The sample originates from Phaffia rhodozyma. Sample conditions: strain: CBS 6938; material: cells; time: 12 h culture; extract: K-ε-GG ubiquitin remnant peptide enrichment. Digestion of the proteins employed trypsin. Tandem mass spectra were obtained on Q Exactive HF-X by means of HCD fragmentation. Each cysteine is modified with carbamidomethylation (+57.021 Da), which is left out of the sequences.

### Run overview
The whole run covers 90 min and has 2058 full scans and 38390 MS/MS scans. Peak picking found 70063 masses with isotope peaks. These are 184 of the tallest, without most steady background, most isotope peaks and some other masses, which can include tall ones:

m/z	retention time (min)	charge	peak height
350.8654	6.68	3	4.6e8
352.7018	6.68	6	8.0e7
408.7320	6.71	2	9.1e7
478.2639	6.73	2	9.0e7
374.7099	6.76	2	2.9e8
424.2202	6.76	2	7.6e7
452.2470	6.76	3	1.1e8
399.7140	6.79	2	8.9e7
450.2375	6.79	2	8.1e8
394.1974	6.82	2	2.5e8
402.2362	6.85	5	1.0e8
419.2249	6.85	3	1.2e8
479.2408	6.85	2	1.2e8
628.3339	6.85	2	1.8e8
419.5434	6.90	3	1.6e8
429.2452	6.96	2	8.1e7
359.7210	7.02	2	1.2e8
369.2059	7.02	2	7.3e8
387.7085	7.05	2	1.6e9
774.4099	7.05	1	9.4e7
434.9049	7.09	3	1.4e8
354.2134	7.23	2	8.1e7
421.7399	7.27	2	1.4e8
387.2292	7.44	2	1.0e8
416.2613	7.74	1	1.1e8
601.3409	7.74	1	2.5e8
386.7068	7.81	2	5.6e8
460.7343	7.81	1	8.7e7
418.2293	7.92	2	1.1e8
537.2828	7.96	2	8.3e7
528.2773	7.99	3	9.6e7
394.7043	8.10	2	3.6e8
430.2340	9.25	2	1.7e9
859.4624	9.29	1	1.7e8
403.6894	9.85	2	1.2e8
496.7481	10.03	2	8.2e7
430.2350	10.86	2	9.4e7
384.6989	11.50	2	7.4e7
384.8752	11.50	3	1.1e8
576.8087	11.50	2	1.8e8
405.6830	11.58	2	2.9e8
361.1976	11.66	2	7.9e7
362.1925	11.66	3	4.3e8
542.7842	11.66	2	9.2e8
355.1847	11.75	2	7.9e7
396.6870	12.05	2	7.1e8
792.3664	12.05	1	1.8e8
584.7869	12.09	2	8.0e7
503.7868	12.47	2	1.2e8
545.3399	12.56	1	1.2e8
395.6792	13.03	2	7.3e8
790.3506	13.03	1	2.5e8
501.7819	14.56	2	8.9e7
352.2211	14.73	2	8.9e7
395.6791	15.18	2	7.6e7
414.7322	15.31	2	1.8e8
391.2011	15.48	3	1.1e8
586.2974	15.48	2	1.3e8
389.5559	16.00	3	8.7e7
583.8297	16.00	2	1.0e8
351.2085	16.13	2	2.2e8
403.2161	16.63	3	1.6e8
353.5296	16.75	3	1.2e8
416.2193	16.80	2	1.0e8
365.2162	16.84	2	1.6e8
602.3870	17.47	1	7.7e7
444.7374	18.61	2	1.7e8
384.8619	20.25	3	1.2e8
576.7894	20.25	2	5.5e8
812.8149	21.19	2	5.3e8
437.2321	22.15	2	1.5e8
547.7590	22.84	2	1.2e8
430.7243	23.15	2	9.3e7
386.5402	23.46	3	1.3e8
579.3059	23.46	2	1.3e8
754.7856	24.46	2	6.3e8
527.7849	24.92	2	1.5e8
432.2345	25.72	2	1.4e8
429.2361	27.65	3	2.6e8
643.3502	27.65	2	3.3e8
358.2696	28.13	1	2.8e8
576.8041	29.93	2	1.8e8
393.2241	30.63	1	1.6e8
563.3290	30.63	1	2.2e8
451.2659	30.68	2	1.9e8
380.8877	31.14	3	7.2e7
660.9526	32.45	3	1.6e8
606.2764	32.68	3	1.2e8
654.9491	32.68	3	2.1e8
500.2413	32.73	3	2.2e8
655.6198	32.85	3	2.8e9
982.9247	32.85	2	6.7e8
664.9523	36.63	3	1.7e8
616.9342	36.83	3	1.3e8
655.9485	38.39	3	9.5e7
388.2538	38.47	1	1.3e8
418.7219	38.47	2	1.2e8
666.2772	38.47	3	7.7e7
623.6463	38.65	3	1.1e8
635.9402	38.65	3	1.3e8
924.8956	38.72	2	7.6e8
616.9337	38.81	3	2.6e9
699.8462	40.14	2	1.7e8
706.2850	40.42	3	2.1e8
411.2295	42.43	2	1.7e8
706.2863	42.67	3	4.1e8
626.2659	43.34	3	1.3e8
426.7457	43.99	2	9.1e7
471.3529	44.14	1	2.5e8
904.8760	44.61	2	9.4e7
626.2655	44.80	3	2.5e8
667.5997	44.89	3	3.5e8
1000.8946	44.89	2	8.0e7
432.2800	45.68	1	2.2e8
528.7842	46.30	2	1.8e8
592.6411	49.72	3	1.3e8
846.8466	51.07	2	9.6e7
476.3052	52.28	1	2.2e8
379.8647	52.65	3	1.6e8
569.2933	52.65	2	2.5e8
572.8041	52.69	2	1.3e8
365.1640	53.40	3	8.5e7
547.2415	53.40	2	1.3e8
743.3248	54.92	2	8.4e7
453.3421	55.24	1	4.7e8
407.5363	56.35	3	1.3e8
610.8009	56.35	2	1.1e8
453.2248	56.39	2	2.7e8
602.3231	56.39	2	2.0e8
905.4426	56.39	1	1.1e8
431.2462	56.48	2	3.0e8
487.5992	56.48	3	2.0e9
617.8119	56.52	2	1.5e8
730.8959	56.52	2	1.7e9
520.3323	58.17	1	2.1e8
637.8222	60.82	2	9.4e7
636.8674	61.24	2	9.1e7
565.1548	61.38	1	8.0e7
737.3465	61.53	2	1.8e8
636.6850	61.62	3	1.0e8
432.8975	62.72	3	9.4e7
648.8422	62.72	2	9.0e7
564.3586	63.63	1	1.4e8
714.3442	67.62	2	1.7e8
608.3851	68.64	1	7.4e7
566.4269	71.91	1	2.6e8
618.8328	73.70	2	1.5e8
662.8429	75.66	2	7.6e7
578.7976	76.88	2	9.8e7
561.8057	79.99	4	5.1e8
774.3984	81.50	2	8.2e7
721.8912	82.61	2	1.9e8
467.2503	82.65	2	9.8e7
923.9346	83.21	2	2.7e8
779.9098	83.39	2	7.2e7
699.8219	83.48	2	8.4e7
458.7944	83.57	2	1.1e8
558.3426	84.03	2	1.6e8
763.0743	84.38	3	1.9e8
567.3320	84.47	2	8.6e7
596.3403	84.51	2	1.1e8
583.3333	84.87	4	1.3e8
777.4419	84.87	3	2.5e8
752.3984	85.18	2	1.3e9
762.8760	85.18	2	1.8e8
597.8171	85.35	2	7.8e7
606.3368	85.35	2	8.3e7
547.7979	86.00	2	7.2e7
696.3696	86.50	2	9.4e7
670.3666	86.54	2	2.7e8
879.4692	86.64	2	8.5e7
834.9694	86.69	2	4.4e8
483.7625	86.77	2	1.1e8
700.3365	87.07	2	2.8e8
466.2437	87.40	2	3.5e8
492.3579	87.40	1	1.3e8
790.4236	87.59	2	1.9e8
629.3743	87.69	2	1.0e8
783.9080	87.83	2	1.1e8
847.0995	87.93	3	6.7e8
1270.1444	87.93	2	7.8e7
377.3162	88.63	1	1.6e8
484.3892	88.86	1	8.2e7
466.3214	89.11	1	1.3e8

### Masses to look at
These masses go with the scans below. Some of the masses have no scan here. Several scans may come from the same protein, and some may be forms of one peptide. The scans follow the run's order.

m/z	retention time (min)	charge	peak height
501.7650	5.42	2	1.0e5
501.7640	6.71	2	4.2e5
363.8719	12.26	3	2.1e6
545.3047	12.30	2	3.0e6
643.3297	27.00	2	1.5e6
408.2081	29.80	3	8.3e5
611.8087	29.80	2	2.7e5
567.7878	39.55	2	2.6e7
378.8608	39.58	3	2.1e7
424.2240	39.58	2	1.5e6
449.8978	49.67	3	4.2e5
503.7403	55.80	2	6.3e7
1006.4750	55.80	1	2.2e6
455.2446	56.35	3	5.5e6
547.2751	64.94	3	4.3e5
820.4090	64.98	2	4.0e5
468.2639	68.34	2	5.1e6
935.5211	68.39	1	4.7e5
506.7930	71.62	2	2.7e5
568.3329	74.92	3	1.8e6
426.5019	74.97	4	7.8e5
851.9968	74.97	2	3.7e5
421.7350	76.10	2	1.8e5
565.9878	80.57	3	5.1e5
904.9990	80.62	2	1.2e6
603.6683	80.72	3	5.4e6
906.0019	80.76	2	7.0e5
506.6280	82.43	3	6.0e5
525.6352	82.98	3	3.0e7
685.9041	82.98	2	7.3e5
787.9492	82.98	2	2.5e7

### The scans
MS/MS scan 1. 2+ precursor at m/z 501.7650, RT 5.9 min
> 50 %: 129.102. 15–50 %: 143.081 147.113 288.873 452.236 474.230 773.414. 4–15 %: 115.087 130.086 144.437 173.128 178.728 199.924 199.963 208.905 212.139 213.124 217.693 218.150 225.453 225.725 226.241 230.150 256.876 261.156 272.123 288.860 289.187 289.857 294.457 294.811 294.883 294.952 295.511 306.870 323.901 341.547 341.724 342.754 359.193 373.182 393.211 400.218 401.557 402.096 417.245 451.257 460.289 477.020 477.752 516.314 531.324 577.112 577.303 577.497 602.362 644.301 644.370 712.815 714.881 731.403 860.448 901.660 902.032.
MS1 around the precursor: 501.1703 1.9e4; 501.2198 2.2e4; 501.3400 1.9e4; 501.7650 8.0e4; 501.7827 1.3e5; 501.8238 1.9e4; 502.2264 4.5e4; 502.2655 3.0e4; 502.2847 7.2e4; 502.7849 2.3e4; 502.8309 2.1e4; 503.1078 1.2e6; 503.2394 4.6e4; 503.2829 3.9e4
Top hit: AAEEAAAK[+114.0429]K
How sure: secure, 99%
Annotated peaks: y1 = 147.113 | y3 = 460.289 | y4 = 531.324 | y5 = 602.362 | y6 = 731.403 | y7 = 860.448 | b2 = 143.081 | b3 = 272.123 | y1-18 = 129.102 | y1-17 = 130.086 | a2 = 115.087
Probably mixed in: TKEQVQAAK (2+), giving y2 = 218.150 | b2 = 230.150 | y3 = 289.187 | b3 = 359.193 | y4 = 417.245 | y5 = 516.314 | y6 = 644.370 | y7 = 773.414

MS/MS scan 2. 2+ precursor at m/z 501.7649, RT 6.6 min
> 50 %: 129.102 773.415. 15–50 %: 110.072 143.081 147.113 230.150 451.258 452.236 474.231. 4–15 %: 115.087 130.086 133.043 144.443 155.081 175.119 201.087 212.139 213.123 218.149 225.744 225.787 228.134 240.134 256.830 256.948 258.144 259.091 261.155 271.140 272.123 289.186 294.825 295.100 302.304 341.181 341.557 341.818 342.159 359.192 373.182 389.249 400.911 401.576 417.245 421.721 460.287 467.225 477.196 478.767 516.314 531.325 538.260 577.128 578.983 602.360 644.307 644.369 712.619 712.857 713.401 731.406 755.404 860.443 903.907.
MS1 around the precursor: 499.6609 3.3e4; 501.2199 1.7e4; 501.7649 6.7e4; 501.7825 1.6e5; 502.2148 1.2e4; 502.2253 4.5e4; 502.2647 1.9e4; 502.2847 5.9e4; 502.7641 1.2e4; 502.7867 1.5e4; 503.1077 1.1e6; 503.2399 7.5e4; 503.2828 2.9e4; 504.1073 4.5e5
Same precursor as scan 1. The peaks in common include scan 1's b2, b3, y1, y3, y4, y5, y6 and y7.
Top hit: AAEEAAAK[+114.0429]K
How sure: secure, 99%
Annotated peaks: y1 = 147.113 | y2 = 389.249 | y3 = 460.287 | y4 = 531.325 | y5 = 602.360 | y6 = 731.406 | y7 = 860.443 | b2 = 143.081 | b3 = 272.123 | y1-18 = 129.102 | y1-17 = 130.086 | y6-18 = 713.401 | y7-18^2+ = 421.721 | a2 = 115.087
Probably mixed in: TKEQVQAAK (2+), giving y2 = 218.149 | b2 = 230.150 | y3 = 289.186 | b3 = 359.192 | y4 = 417.245 | y5 = 516.314 | y6 = 644.369 | y7 = 773.415

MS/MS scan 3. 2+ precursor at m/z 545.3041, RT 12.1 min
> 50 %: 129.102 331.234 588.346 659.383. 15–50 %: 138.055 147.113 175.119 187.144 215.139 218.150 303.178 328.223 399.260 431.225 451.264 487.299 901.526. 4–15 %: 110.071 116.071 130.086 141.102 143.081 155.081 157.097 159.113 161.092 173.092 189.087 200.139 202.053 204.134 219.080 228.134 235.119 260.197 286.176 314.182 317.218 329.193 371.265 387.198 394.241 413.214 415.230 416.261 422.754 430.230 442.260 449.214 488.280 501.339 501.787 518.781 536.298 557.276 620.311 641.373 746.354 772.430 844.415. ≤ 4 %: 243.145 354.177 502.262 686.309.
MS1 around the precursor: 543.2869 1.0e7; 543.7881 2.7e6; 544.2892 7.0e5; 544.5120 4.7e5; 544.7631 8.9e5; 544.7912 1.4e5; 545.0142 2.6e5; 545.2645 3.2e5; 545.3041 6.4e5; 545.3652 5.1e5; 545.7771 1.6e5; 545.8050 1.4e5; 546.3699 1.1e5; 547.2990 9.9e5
Top hit: STK[+114.0429]ATALGAR
How sure: secure, 99%
Annotated peaks: y1 = 175.119 | y3 = 303.178 | y4 = 416.261 | y5 = 487.299 | y6 = 588.346 | y7 = 659.383 | y8 = 901.526 | y8^2+ = 451.264 | y9^2+ = 501.787 | b2 = 189.087 | b3 = 431.225 | b4 = 502.262 | y7-18 = 641.373 | y8-18^2+ = 442.260 | b3-18 = 413.214 | a2 = 161.092 | prec-18^2+ = 536.298 | int(TAL) = 286.176 | int(TK[+114.0429]A) = 415.230

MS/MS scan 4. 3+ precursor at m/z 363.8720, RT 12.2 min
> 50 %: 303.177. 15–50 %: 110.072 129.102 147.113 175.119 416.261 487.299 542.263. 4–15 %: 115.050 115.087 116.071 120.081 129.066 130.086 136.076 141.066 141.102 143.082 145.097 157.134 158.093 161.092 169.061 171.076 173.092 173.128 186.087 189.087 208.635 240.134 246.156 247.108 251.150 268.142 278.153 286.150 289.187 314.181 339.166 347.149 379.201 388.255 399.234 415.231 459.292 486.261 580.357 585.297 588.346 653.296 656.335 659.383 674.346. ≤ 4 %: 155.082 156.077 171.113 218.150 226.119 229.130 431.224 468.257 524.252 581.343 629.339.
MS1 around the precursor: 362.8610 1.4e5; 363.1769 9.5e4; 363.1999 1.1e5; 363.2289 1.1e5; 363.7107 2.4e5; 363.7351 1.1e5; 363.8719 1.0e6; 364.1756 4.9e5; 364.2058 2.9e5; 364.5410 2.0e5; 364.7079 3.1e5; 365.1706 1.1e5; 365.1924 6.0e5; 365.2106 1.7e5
Same neutral mass as scan 3, in a different charge state and at about the same time. Recurring here: scan 3's b2, b3, y1, y3, y4, y5, y6 and y7.
Top hit: STK[+114.0429]ATALGAR
How sure: secure, 99%
Annotated peaks: y1 = 175.119 | y2 = 246.156 | y3 = 303.177 | y4 = 416.261 | y4^2+ = 208.635 | y5 = 487.299 | y6 = 588.346 | y7 = 659.383 | b2 = 189.087 | b3 = 431.224 | b6 = 674.346 | y1-17 = 158.093 | y2-17 = 229.130 | y3-17 = 286.150 | y4-17 = 399.234 | b2-18 = 171.076 | b5-18 = 585.297 | b6-18 = 656.335 | a2 = 161.092 | int(GA) = 129.066 | int(AT-28) = 145.097 | int(AT-18) = 155.082 | int(LG) = 171.113 | int(AT) = 173.092 | int(K[+114.0429]A) = 314.181 | int(TK[+114.0429]A) = 415.231

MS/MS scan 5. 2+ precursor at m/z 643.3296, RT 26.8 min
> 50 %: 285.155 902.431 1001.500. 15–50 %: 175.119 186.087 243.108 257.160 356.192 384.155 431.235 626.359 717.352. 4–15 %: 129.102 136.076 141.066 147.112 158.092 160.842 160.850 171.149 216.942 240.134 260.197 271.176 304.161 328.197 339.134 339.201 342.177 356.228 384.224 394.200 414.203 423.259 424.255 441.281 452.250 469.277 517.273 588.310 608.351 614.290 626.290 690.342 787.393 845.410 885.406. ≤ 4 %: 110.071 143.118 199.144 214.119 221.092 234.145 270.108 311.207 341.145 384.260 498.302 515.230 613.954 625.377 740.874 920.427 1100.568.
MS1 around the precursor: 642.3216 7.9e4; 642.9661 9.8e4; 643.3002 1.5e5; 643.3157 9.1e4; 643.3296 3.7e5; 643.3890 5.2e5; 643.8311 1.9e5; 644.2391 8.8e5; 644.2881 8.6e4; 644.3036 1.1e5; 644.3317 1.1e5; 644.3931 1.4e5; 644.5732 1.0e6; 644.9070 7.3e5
Top hit: GGAVVGQEANVER
How sure: secure, 99%
Annotated peaks: y1 = 175.119 | y2 = 304.161 | y4 = 517.273 | y5 = 588.310 | y6 = 717.352 | y7 = 845.410 | y8 = 902.431 | y9 = 1001.500 | y10 = 1100.568 | b3 = 186.087 | b4 = 285.155 | b5 = 384.224 | y7-18^2+ = 414.203 | y8-17 = 885.406 | a3 = 158.092 | a4 = 257.160 | a5 = 356.228 | int(VV-28) = 171.149 | int(VV) = 199.144 | int(NV) = 214.119

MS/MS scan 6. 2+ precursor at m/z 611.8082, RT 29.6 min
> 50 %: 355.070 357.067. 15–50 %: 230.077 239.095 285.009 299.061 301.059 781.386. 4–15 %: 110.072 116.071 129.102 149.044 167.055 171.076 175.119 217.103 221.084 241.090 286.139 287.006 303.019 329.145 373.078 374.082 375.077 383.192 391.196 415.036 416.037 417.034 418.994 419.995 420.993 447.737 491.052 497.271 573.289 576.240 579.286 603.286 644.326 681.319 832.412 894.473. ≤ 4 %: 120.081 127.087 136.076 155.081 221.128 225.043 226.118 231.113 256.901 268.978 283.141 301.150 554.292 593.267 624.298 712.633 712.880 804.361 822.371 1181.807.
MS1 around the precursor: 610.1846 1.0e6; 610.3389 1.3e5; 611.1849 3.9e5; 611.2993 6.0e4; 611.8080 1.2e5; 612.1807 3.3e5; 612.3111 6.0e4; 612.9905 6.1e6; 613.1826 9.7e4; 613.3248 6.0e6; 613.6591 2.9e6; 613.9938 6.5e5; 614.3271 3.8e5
Top hit: N[+0.9840]NVLHANHFR
How sure: probable, 90%
Also possible: NN[+0.9840]VLHANHFR - outside chance, 5%
The doubt is over which residue is modified.
Annotated peaks, taking the likeliest candidate: y1 = 175.119 | y4 = 573.289 | y5 = 644.326 | y6 = 781.386 | y6^2+ = 391.196 | y7 = 894.473 | y7^2+ = 447.737 | y8^2+ = 497.271 | y9^2+ = 554.292 | b2 = 230.077 | b3 = 329.145 | b5 = 579.286 | a3 = 301.150 | Imm-H = 110.072 | Imm-F = 120.081

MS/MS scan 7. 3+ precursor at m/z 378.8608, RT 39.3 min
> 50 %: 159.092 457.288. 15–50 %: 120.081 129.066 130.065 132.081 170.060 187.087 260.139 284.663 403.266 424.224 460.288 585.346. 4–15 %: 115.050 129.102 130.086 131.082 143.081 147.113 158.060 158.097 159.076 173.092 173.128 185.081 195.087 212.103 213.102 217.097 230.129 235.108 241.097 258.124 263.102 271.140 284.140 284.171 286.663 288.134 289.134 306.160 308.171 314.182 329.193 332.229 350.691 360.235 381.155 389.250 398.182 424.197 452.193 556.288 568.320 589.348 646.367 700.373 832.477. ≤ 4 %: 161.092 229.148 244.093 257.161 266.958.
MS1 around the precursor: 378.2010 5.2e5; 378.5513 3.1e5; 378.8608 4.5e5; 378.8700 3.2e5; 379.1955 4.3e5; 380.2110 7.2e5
Top hit: TWFDQPGRK
How sure: secure, 99%
Annotated peaks: y1 = 147.113 | y3 = 360.235 | y4 = 457.288 | y4^2+ = 229.148 | y5 = 585.346 | y6 = 700.373 | y6^2+ = 350.691 | y7^2+ = 424.224 | b2 = 288.134 | y1-18 = 129.102 | y1-17 = 130.086 | y5-17 = 568.320 | y5-17^2+ = 284.663 | a2 = 260.139 | int(FD-28) = 235.108 | int(DQ) = 244.093 | int(FD) = 263.102 | Imm-F = 120.081 | Imm-W = 159.092

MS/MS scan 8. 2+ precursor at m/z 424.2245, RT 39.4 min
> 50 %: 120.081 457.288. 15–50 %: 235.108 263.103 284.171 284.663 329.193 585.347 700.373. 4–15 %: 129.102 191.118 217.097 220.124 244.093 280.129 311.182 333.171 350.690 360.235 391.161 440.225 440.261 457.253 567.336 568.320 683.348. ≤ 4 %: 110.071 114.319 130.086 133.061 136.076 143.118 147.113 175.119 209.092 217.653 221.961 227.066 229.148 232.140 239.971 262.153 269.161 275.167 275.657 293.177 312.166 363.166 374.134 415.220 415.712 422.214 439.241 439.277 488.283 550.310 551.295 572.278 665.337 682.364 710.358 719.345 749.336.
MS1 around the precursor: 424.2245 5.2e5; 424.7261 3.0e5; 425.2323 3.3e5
Compared with scan 7, this peptide measures about 287.13 Da lighter. The two peak together, so the shorter may have broken off the longer in the ion source. Shared peaks include scan 7's y1, y3, y4, y4^2+, y5, y6 and y6^2+.
Top hit: FDQPGRK
How sure: secure, 98%
Annotated peaks: y1 = 147.113 | y3 = 360.235 | y4 = 457.288 | y4^2+ = 229.148 | y5 = 585.347 | y5^2+ = 293.177 | y6 = 700.373 | y6^2+ = 350.690 | b2 = 263.103 | b3 = 391.161 | y1-18 = 129.102 | y1-17 = 130.086 | y4-18 = 439.277 | y4-17 = 440.261 | y5-17 = 568.320 | y5-17^2+ = 284.663 | y6-18 = 682.364 | y6-17 = 683.348 | b3-17 = 374.134 | a2 = 235.108 | a3 = 363.166 | prec-18^2+ = 415.220 | prec-17^2+ = 415.712 | int(DQ) = 244.093 | int(PGR) = 311.182 | int(QPGR) = 439.241 | Imm-F = 120.081

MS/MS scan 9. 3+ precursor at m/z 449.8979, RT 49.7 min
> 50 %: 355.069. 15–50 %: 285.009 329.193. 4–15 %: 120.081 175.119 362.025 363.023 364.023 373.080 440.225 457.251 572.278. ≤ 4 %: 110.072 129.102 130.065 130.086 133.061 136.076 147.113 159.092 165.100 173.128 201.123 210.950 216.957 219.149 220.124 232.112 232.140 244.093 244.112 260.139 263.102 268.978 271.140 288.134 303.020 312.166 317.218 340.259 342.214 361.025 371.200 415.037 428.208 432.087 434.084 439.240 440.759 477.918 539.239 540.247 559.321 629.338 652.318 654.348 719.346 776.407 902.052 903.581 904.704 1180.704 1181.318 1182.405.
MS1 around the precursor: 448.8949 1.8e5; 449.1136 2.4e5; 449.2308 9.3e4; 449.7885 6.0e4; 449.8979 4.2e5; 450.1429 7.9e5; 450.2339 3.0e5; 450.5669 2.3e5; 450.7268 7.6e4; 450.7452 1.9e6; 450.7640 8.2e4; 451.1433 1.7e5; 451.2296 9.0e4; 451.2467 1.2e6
Top hit: VK[+114.0429]TWFDQPGR
How sure: secure, 99%
Annotated peaks: y1 = 175.119 | y2 = 232.140 | y3 = 329.193 | y3^2+ = 165.100 | y4 = 457.251 | y5 = 572.278 | y6 = 719.346 | b2 = 342.214 | b4 = 629.338 | b5 = 776.407 | y3-17 = 312.166 | y4-18 = 439.240 | y4-17 = 440.225 | Imm-F = 120.081 | Imm-W = 159.092

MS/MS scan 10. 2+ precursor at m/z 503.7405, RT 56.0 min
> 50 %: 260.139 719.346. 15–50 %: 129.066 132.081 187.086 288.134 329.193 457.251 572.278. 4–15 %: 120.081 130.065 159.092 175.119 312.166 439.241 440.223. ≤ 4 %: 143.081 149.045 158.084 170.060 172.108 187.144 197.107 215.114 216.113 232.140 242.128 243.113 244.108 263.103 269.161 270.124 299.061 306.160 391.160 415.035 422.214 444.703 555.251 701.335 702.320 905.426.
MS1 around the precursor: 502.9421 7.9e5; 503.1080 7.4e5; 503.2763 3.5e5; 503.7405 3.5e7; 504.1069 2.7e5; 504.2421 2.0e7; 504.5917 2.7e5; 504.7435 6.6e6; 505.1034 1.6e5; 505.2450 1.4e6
Against scan 7, this peptide measures about 128.09 Da lighter. Recurring here: that scan's b2. Shifted by that mass: that scan's y3 to 232.140 (y2 here), y4 to 329.193 (y3 here), y5 to 457.251 (y4 here), y6 to 572.278 (y5 here).
Top hit: TWFDQPGR
How sure: secure, 99%
Annotated peaks: y1 = 175.119 | y2 = 232.140 | y3 = 329.193 | y4 = 457.251 | y5 = 572.278 | y6 = 719.346 | y7 = 905.426 | b2 = 288.134 | y2-17 = 215.114 | y3-17 = 312.166 | y4-18 = 439.241 | y4-17 = 440.223 | y5-17 = 555.251 | y6-18 = 701.335 | y6-17 = 702.320 | y7-17^2+ = 444.703 | b2-18 = 270.124 | a2 = 260.139 | int(FD) = 263.103 | int(FDQ) = 391.160 | Imm-F = 120.081 | Imm-W = 159.092

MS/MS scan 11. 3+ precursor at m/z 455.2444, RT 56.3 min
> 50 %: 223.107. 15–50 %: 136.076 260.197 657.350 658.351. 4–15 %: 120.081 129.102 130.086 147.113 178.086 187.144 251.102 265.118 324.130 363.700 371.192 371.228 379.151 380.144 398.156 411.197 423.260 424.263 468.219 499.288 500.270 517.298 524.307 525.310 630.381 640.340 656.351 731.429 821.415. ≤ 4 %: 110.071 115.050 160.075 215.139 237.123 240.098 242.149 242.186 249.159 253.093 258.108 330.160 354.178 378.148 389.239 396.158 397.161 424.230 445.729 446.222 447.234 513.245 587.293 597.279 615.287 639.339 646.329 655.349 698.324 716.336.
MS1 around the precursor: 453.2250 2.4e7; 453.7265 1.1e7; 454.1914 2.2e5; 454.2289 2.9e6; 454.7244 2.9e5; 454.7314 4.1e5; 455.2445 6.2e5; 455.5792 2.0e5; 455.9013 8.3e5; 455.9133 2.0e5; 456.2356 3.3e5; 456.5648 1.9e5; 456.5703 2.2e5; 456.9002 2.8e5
Top hit: EGK[+114.0429]GFTLQELK
How sure: secure, 99%
Annotated peaks: y1 = 147.113 | y2 = 260.197 | y3 = 389.239 | y4 = 517.298 | y5 = 630.381 | y6 = 731.429 | y1-18 = 129.102 | y1-17 = 130.086 | y2-18 = 242.186 | y3-18 = 371.228 | y4-18 = 499.288 | y4-17 = 500.270 | b3-18 = 411.197 | b4-18 = 468.219 | b5-18 = 615.287 | b6-18 = 716.336 | int(LQE) = 371.192 | int(K[+114.0429]GF) = 447.234 | Imm-F = 120.081

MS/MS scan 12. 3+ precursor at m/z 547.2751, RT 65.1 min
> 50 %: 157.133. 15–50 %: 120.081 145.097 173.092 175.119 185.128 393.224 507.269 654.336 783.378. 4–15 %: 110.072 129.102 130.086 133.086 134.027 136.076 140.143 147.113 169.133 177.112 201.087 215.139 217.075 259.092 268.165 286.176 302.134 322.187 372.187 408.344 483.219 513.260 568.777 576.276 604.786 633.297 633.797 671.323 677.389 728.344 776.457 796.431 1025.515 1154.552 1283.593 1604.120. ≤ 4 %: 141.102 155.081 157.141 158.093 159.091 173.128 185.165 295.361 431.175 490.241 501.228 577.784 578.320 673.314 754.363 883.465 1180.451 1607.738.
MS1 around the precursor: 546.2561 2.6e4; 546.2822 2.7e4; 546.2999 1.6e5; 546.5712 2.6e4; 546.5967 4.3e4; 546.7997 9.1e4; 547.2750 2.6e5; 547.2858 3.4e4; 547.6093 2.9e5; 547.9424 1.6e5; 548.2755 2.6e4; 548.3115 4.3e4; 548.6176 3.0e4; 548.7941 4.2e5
Top hit: AITAEEK[+114.0429]EFNAFR
How sure: secure, 99%
Annotated peaks: y1 = 175.119 | y2 = 322.187 | y3 = 393.224 | y4 = 507.269 | y5 = 654.336 | y6 = 783.378 | y7 = 1025.515 | y7^2+ = 513.260 | y8 = 1154.552 | y8^2+ = 577.784 | y9 = 1283.593 | y11^2+ = 728.344 | b2 = 185.128 | b3 = 286.176 | y1-17 = 158.093 | y4-17 = 490.241 | y8-18^2+ = 568.777 | y9-18^2+ = 633.297 | b3-18 = 268.165 | a2 = 157.133 | int(TA-28) = 145.097 | int(TA-18) = 155.081 | int(TA) = 173.092 | int(AE) = 201.087 | int(IT) = 215.139 | int(EE) = 259.092 | int(TAE) = 302.134 | int(EK[+114.0429]) = 372.187 | int(TAEE) = 431.175 | int(EEK[+114.0429]-18) = 483.219 | int(EEK[+114.0429]) = 501.228 | Imm-F = 120.081 | y9-18^2+ isotope = 633.797

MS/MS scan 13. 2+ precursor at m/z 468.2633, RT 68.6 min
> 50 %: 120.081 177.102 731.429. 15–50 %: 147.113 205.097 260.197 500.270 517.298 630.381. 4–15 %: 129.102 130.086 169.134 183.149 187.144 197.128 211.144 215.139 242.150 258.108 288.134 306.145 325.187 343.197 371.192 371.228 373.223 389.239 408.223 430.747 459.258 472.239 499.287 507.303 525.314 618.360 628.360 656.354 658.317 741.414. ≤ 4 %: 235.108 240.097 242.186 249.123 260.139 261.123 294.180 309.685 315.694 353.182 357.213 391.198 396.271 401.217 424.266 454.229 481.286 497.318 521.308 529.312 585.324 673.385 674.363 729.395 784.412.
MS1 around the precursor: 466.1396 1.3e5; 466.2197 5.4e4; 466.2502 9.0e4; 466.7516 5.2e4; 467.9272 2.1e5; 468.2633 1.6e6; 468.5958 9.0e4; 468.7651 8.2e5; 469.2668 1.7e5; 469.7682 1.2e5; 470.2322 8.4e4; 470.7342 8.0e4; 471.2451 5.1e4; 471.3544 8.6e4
Against scan 11, the neutral mass is about 428.20 Da lighter. Shared peaks include scan 11's y1, y2, y3, y4, y5 and y6.
Top hit: GFTLQELK
How sure: secure, 99%
Annotated peaks: y1 = 147.113 | y2 = 260.197 | y3 = 389.239 | y4 = 517.298 | y5 = 630.381 | y5^2+ = 315.694 | y6 = 731.429 | b2 = 205.097 | b3 = 306.145 | y1-18 = 129.102 | y1-17 = 130.086 | y2-18 = 242.186 | y3-18 = 371.228 | y4-18 = 499.287 | y4-17 = 500.270 | y6-18^2+ = 357.213 | y7-18^2+ = 430.747 | b3-18 = 288.134 | b4-18 = 401.217 | b6-18 = 658.317 | a2 = 177.102 | prec-18^2+ = 459.258 | int(TL-28) = 187.144 | int(TL-18) = 197.128 | int(TL) = 215.139 | int(QE-18) = 240.097 | int(LQ) = 242.150 | int(FT) = 249.123 | int(QE) = 258.108 | int(TLQ-18) = 325.187 | int(TLQ) = 343.197 | int(LQE-18) = 353.182 | int(LQE) = 371.192 | int(TLQE) = 472.239 | Imm-F = 120.081

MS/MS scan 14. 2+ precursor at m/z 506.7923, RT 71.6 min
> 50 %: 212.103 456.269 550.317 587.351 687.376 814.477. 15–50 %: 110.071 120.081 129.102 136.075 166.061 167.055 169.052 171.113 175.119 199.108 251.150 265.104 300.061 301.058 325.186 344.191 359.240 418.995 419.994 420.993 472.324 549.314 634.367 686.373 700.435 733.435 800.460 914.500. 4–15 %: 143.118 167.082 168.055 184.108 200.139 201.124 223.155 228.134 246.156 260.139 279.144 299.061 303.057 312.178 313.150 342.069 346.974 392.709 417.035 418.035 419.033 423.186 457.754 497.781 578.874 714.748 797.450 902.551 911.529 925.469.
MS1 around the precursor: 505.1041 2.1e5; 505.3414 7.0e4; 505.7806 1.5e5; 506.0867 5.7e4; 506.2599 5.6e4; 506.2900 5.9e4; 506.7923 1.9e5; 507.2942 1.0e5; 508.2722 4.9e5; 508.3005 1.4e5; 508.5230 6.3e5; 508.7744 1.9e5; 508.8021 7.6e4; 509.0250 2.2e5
Top hit: TPNLDLLAR
How sure: secure, 99%
Annotated peaks: y1 = 175.119 | y2 = 246.156 | y3 = 359.240 | y4 = 472.324 | y5 = 587.351 | y6 = 700.435 | y7 = 814.477 | y8 = 911.529 | y8^2+ = 456.269 | b2 = 199.108 | b3 = 313.150 | y7-17 = 797.450 | a2 = 171.113 | int(PNL) = 325.186

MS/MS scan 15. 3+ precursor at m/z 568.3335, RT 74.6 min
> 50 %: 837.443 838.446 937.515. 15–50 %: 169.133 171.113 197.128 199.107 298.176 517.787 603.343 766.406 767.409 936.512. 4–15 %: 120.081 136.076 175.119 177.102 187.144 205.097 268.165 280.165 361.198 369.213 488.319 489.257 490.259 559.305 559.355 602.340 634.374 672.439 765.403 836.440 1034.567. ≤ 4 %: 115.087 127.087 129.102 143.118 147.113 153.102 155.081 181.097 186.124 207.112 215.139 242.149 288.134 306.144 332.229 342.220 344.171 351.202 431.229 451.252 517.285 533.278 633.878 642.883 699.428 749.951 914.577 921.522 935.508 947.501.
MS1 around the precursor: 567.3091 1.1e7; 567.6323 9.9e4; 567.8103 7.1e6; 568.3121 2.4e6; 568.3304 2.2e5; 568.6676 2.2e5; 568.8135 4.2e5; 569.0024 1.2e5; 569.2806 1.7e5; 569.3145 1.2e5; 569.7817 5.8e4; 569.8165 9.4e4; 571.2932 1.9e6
Relative to scan 13, this peptide measures about 767.47 Da heavier. Shared peaks include scan 13's b2, b3 and y1. Shifted by that mass, divided by the ion's charge: scan 13's y5^2+ to 699.428 (y12^2+ here).
Top hit: GFTLQELK[+114.0429]LAGVGKK
How sure: probable, 90%
Annotated peaks: y1 = 147.113 | y3 = 332.229 | y5 = 488.319 | y6 = 559.355 | y7 = 672.439 | y8 = 914.577 | y11^2+ = 642.883 | y12^2+ = 699.428 | y13^2+ = 749.951 | b2 = 205.097 | b3 = 306.144 | y1-18 = 129.102 | y11-18^2+ = 633.878 | y11-17^2+ = 634.374 | b3-18 = 288.134 | a2 = 177.102 | Imm-F = 120.081
Probably mixed in: TPVAYIQWR (2+), giving y1 = 175.119 | b2 = 199.107 | b3 = 298.176 | y2 = 361.198 | b4 = 369.213 | y3 = 489.257 | y4 = 602.340 | y5 = 765.403 | y6 = 836.440 | y7 = 935.508

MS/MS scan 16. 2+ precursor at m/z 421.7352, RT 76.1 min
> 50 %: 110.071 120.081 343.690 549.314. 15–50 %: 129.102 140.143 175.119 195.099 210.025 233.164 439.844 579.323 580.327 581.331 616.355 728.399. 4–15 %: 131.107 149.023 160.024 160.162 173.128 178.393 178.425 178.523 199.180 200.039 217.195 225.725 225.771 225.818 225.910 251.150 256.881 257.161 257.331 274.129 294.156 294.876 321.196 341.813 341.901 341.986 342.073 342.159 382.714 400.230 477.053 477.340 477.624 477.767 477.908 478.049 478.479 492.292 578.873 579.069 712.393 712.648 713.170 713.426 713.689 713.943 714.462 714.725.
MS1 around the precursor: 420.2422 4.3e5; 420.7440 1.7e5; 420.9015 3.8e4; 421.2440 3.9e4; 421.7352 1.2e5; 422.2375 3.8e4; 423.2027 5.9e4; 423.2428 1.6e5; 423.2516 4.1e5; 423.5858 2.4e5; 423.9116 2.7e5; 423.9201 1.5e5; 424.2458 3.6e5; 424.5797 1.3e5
Top hit: none found

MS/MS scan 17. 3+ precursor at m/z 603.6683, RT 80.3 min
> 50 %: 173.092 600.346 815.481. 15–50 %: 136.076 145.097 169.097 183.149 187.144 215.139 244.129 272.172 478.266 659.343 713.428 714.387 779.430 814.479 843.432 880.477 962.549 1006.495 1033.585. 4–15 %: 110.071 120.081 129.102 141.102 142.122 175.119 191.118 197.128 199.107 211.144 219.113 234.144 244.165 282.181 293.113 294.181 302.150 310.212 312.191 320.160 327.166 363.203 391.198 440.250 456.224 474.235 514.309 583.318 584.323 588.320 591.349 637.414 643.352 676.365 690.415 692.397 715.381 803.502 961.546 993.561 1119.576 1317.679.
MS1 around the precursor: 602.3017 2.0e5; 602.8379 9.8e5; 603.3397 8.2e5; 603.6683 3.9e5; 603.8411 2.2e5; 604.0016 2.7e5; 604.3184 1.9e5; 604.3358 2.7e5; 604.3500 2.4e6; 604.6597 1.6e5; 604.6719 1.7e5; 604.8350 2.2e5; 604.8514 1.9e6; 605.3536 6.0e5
Top hit: APIPLPTLYEAEK[+114.0429]PR
How sure: secure, 99%
Annotated peaks: y1 = 175.119 | y2 = 272.172 | y3 = 514.309 | y4 = 643.352 | y5 = 714.387 | y6 = 843.432 | y7 = 1006.495 | y8 = 1119.576 | y10 = 1317.679 | y10^2+ = 659.343 | b2 = 169.097 | b3 = 282.181 | b7 = 690.415 | b8 = 803.502 | a2 = 141.102 | int(LPT-18) = 294.181 | int(LPT) = 312.191 | Imm-Y = 136.076
Probably mixed in: LTITSTIPFSK (2+), giving b2 = 215.139 | y2 = 234.144 | y4 = 478.266 | y5 = 591.349 | y6 = 692.397 | y7 = 779.430 | y8 = 880.477 | y9 = 993.561

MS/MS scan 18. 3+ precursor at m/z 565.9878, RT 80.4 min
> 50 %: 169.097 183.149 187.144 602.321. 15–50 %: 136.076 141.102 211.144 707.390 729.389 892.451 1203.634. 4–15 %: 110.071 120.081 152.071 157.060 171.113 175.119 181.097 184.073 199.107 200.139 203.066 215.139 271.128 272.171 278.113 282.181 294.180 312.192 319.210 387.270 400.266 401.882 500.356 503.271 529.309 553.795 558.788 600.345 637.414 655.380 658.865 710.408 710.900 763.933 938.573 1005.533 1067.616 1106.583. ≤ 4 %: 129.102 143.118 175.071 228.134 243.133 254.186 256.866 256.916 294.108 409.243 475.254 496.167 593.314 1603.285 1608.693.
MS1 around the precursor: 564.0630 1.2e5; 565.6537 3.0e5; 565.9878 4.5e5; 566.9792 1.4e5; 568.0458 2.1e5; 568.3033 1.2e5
Top hit: APIPLPTLYEAEKPR selected as M+1
How sure: secure, 99%
Annotated peaks: y1 = 175.119 | y2 = 272.171 | y3 = 400.266 | y4 = 529.309 | y5 = 600.345 | y6 = 729.389 | y7 = 892.451 | y8 = 1005.533 | y8^2+ = 503.271 | y9 = 1106.583 | y9^2+ = 553.795 | y10 = 1203.634 | y10^2+ = 602.321 | y11^2+ = 658.865 | y12^2+ = 707.390 | y13^2+ = 763.933 | b2 = 169.097 | b3 = 282.181 | y10-18^2+ = 593.314 | a2 = 141.102 | a3 = 254.186 | int(PT-28) = 171.113 | int(PT-18) = 181.097 | int(PI-28) = 183.149 | int(TL-28) = 187.144 | int(PT) = 199.107 | int(PI) = 211.144 | int(TL) = 215.139 | int(LPT-18) = 294.180 | int(LPT) = 312.192 | int(PLPT) = 409.243 | int(PTLY) = 475.254 | Imm-Y = 136.076

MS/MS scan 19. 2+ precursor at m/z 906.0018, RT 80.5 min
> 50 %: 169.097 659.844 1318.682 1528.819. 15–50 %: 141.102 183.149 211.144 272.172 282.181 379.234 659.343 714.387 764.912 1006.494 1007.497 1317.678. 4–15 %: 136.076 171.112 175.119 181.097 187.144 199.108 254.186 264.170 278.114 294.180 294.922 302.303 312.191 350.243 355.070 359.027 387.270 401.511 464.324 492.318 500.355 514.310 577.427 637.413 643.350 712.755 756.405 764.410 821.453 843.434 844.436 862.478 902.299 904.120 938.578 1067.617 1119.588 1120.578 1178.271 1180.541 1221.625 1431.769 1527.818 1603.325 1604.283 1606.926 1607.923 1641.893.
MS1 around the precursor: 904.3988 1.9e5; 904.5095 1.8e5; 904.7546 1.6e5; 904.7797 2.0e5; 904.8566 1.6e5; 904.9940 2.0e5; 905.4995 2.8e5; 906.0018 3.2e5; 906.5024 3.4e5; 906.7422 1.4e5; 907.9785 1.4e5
Top hit: APIPLPTLYEAEK[+114.0429]PR selected as M+2
How sure: secure, 99%
Annotated peaks: y1 = 175.119 | y2 = 272.172 | y3 = 514.310 | y4 = 643.350 | y5 = 714.387 | y6 = 843.434 | y7 = 1006.494 | y8 = 1119.588 | y10 = 1317.678 | y10^2+ = 659.343 | y12 = 1527.818 | y12^2+ = 764.410 | b2 = 169.097 | b3 = 282.181 | b4 = 379.234 | b5 = 492.318 | b3-18 = 264.170 | a2 = 141.102 | a3 = 254.186 | a5 = 464.324 | int(LPT-18) = 294.180 | int(LPT) = 312.191 | Imm-Y = 136.076 | y10^2+ isotope = 659.844 | y12^2+ isotope = 764.912 | y6 isotope = 844.436 | y7 isotope = 1007.497 | y10 isotope = 1318.682 | y12 isotope = 1528.819

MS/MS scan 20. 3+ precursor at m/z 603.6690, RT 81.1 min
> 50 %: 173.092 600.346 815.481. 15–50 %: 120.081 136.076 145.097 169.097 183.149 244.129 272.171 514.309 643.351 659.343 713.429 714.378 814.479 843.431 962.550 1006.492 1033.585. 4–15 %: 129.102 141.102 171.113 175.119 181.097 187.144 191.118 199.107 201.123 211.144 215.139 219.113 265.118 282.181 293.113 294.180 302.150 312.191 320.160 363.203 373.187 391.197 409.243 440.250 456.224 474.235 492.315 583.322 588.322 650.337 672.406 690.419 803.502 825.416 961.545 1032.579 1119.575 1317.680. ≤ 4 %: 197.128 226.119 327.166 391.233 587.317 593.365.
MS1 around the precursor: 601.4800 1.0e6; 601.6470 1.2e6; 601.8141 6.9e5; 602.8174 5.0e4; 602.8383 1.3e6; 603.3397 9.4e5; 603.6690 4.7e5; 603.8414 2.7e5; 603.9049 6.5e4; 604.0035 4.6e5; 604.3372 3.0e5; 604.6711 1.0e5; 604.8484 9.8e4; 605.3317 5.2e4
Same precursor as scan 17. Recurring here: scan 17's y2, y3, y4, y6, y7, y8, y10 and y10^2+.
Top hit: APIPLPTLYEAEK[+114.0429]PR
How sure: secure, 99%
Annotated peaks: y1 = 175.119 | y2 = 272.171 | y3 = 514.309 | y4 = 643.351 | y6 = 843.431 | y7 = 1006.492 | y8 = 1119.575 | y10 = 1317.680 | y10^2+ = 659.343 | b2 = 169.097 | b3 = 282.181 | b5 = 492.315 | b7 = 690.419 | b8 = 803.502 | y6-18 = 825.416 | y10-18^2+ = 650.337 | b7-18 = 672.406 | a2 = 141.102 | int(LPT-18) = 294.180 | int(LPT) = 312.191 | int(PLPT) = 409.243 | Imm-Y = 136.076
Probably mixed in: TAAFTIPSLQR (2+), giving b2 = 173.092 | b3 = 244.129 | b4 = 391.197 | y5 = 600.346 | y6 = 713.429 | y7 = 814.479 | y8 = 961.545 | y9 = 1032.579

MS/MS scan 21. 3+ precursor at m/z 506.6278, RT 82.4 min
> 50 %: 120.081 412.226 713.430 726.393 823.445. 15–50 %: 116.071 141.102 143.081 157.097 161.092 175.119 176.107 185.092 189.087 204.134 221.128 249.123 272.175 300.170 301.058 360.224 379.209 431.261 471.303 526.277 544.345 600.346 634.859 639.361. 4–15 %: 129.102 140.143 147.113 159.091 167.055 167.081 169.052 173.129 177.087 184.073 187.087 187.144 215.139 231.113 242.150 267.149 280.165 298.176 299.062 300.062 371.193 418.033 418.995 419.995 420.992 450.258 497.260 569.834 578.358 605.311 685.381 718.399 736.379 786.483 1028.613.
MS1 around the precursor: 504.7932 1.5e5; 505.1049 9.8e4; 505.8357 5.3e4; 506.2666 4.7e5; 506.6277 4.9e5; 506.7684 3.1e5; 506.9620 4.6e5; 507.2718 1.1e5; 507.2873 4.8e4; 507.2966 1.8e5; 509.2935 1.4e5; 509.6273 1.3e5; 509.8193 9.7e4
Top hit: FTLQELK[+114.0429]LAGVGK
How sure: secure, 99%
Annotated peaks: y1 = 147.113 | y2 = 204.134 | y4 = 360.224 | y5 = 431.261 | y6 = 544.345 | y7 = 786.483 | y9 = 1028.613 | b2 = 249.123 | y1-18 = 129.102 | y10-18^2+ = 569.834 | b2-18 = 231.113 | a2 = 221.128 | int(LAG) = 242.150 | int(LQE) = 371.193 | Imm-F = 120.081

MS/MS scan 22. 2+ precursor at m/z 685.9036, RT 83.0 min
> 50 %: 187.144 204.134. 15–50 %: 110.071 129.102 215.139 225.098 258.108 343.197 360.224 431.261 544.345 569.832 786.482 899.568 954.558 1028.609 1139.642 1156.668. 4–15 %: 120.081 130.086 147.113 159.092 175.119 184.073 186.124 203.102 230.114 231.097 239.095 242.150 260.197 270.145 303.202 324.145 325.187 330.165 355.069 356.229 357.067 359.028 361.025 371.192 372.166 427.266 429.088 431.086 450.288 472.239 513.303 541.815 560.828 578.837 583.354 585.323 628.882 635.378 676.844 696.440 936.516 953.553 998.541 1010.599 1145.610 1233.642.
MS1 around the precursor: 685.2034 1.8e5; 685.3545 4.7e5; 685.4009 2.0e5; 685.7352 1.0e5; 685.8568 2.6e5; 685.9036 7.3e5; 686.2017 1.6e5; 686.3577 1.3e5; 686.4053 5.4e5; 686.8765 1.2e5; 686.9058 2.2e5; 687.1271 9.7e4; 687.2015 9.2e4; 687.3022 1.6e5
Compared with scan 21, this peptide measures about 147.07 Da lighter. The peaks in common include that scan's y1, y2, y4, y5, y6, y7 and y9.
Top hit: TLQELK[+114.0429]LAGVGK
How sure: secure, 99%
Annotated peaks: y1 = 147.113 | y2 = 204.134 | y3 = 303.202 | y4 = 360.224 | y5 = 431.261 | y6 = 544.345 | y7 = 786.482 | y8 = 899.568 | y8^2+ = 450.288 | y9 = 1028.609 | y10 = 1156.668 | y10^2+ = 578.837 | y11^2+ = 635.378 | b2 = 215.139 | b3 = 343.197 | b4 = 472.239 | b5 = 585.323 | y1-18 = 129.102 | y1-17 = 130.086 | y2-18 = 186.124 | y9-18 = 1010.599 | y10-17 = 1139.642 | y10-18^2+ = 569.832 | b3-18 = 325.187 | a2 = 187.144 | int(QE-28) = 230.114 | int(LQ) = 242.150 | int(QE) = 258.108 | int(LK[+114.0429]) = 356.229 | int(LQE) = 371.192 | int(K[+114.0429]LA) = 427.266

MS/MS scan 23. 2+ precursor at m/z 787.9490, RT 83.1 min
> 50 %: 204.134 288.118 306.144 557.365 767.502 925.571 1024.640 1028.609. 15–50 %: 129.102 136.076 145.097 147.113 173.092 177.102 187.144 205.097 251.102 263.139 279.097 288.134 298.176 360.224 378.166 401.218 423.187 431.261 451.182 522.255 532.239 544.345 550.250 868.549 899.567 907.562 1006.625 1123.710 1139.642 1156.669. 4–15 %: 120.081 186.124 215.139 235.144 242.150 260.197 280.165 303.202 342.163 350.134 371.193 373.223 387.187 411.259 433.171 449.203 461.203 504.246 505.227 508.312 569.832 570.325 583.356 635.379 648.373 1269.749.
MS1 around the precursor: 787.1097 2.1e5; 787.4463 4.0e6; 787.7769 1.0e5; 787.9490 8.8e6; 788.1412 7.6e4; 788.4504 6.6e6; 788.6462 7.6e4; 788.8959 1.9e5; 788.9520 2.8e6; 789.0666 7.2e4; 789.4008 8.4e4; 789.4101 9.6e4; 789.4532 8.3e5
Against scan 21, this peptide measures about 57.02 Da heavier. The peaks in common include scan 21's y1, y2, y4, y5, y6 and y9. Shifted by that mass: that scan's b2 to 306.144 (b3 here).
Top hit: GFTLQELK[+114.0429]LAGVGK
How sure: secure, 99%
Annotated peaks: y1 = 147.113 | y2 = 204.134 | y3 = 303.202 | y4 = 360.224 | y5 = 431.261 | y6 = 544.345 | y8 = 899.567 | y9 = 1028.609 | y10 = 1156.669 | y11 = 1269.749 | y11^2+ = 635.379 | b2 = 205.097 | b3 = 306.144 | y1-18 = 129.102 | y2-18 = 186.124 | y10-17 = 1139.642 | y10-18^2+ = 569.832 | y10-17^2+ = 570.325 | b3-18 = 288.134 | b4-18 = 401.218 | a2 = 177.102 | int(LAG) = 242.150 | int(LQE) = 371.193 | Imm-F = 120.081

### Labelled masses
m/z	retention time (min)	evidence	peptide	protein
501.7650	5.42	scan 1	AAEEAAAK[+114.0429]K	60S ribosomal protein L13 (A0A0F7SPD5)
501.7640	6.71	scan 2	AAEEAAAK[+114.0429]K	60S ribosomal protein L13 (A0A0F7SPD5)
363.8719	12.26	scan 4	STK[+114.0429]ATALGAR	60S ribosomal protein L13 (A0A0F7SPD5)
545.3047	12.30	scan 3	STK[+114.0429]ATALGAR	60S ribosomal protein L13 (A0A0F7SPD5)
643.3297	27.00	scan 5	GGAVVGQEANVER	60S ribosomal protein L13 (A0A0F7SPD5)
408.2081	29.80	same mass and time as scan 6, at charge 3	N[+0.9840]NVLHANHFR (site uncertain)	60S ribosomal protein L13 (A0A0F7SPD5)
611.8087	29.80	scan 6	N[+0.9840]NVLHANHFR (site uncertain)	60S ribosomal protein L13 (A0A0F7SPD5)
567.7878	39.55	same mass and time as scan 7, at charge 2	TWFDQPGRK	60S ribosomal protein L13 (A0A0F7SPD5)
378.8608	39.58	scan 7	TWFDQPGRK	60S ribosomal protein L13 (A0A0F7SPD5)
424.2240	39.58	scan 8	FDQPGRK	60S ribosomal protein L13 (A0A0F7SPD5)
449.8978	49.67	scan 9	VK[+114.0429]TWFDQPGR	60S ribosomal protein L13 (A0A0F7SPD5)
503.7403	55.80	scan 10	TWFDQPGR	60S ribosomal protein L13 (A0A0F7SPD5)
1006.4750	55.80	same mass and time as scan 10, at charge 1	TWFDQPGR	60S ribosomal protein L13 (A0A0F7SPD5)
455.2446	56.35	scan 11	EGK[+114.0429]GFTLQELK	60S ribosomal protein L13 (A0A0F7SPD5)
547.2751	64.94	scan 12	AITAEEK[+114.0429]EFNAFR	60S ribosomal protein L13 (A0A0F7SPD5)
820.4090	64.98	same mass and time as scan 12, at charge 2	AITAEEK[+114.0429]EFNAFR	60S ribosomal protein L13 (A0A0F7SPD5)
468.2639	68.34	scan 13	GFTLQELK	60S ribosomal protein L13 (A0A0F7SPD5)
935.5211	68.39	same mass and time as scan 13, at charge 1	GFTLQELK	60S ribosomal protein L13 (A0A0F7SPD5)
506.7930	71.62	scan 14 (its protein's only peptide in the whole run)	TPNLDLLAR	Uncharacterized PHD Zn-finger protein (A0A0F7SID7) (rests on one peptide)
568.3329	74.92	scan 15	GFTLQELK[+114.0429]LAGVGKK	60S ribosomal protein L13 (A0A0F7SPD5)
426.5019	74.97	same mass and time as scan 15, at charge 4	GFTLQELK[+114.0429]LAGVGKK	60S ribosomal protein L13 (A0A0F7SPD5)
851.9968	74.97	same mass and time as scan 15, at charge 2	GFTLQELK[+114.0429]LAGVGKK	60S ribosomal protein L13 (A0A0F7SPD5)
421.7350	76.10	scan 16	unknown	-
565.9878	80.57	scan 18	APIPLPTLYEAEKPR selected as M+1	60S ribosomal protein L13 (A0A0F7SPD5)
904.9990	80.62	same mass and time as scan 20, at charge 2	APIPLPTLYEAEK[+114.0429]PR	60S ribosomal protein L13 (A0A0F7SPD5)
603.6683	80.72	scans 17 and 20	APIPLPTLYEAEK[+114.0429]PR	60S ribosomal protein L13 (A0A0F7SPD5)
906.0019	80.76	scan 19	APIPLPTLYEAEK[+114.0429]PR selected as M+2	60S ribosomal protein L13 (A0A0F7SPD5)
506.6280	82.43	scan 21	FTLQELK[+114.0429]LAGVGK	60S ribosomal protein L13 (A0A0F7SPD5)
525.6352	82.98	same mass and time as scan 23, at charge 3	GFTLQELK[+114.0429]LAGVGK	60S ribosomal protein L13 (A0A0F7SPD5)
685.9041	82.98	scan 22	TLQELK[+114.0429]LAGVGK	60S ribosomal protein L13 (A0A0F7SPD5)
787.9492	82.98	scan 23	GFTLQELK[+114.0429]LAGVGK	60S ribosomal protein L13 (A0A0F7SPD5)

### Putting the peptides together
- Scans 1, 2, 3, 4, 5, 6, 7, 8, 9, 10, 11, 12, 13, 15, 17, 18, 19, 20, 21, 22 and 23: 16 peptides of 60S ribosomal protein L13 (A0A0F7SPD5, Phaffia rhodozyma). These scans cover residues 24-33, 40-50, 58-67, 89-106, 121-133, 168-195 and 218-226 of its 226 residues.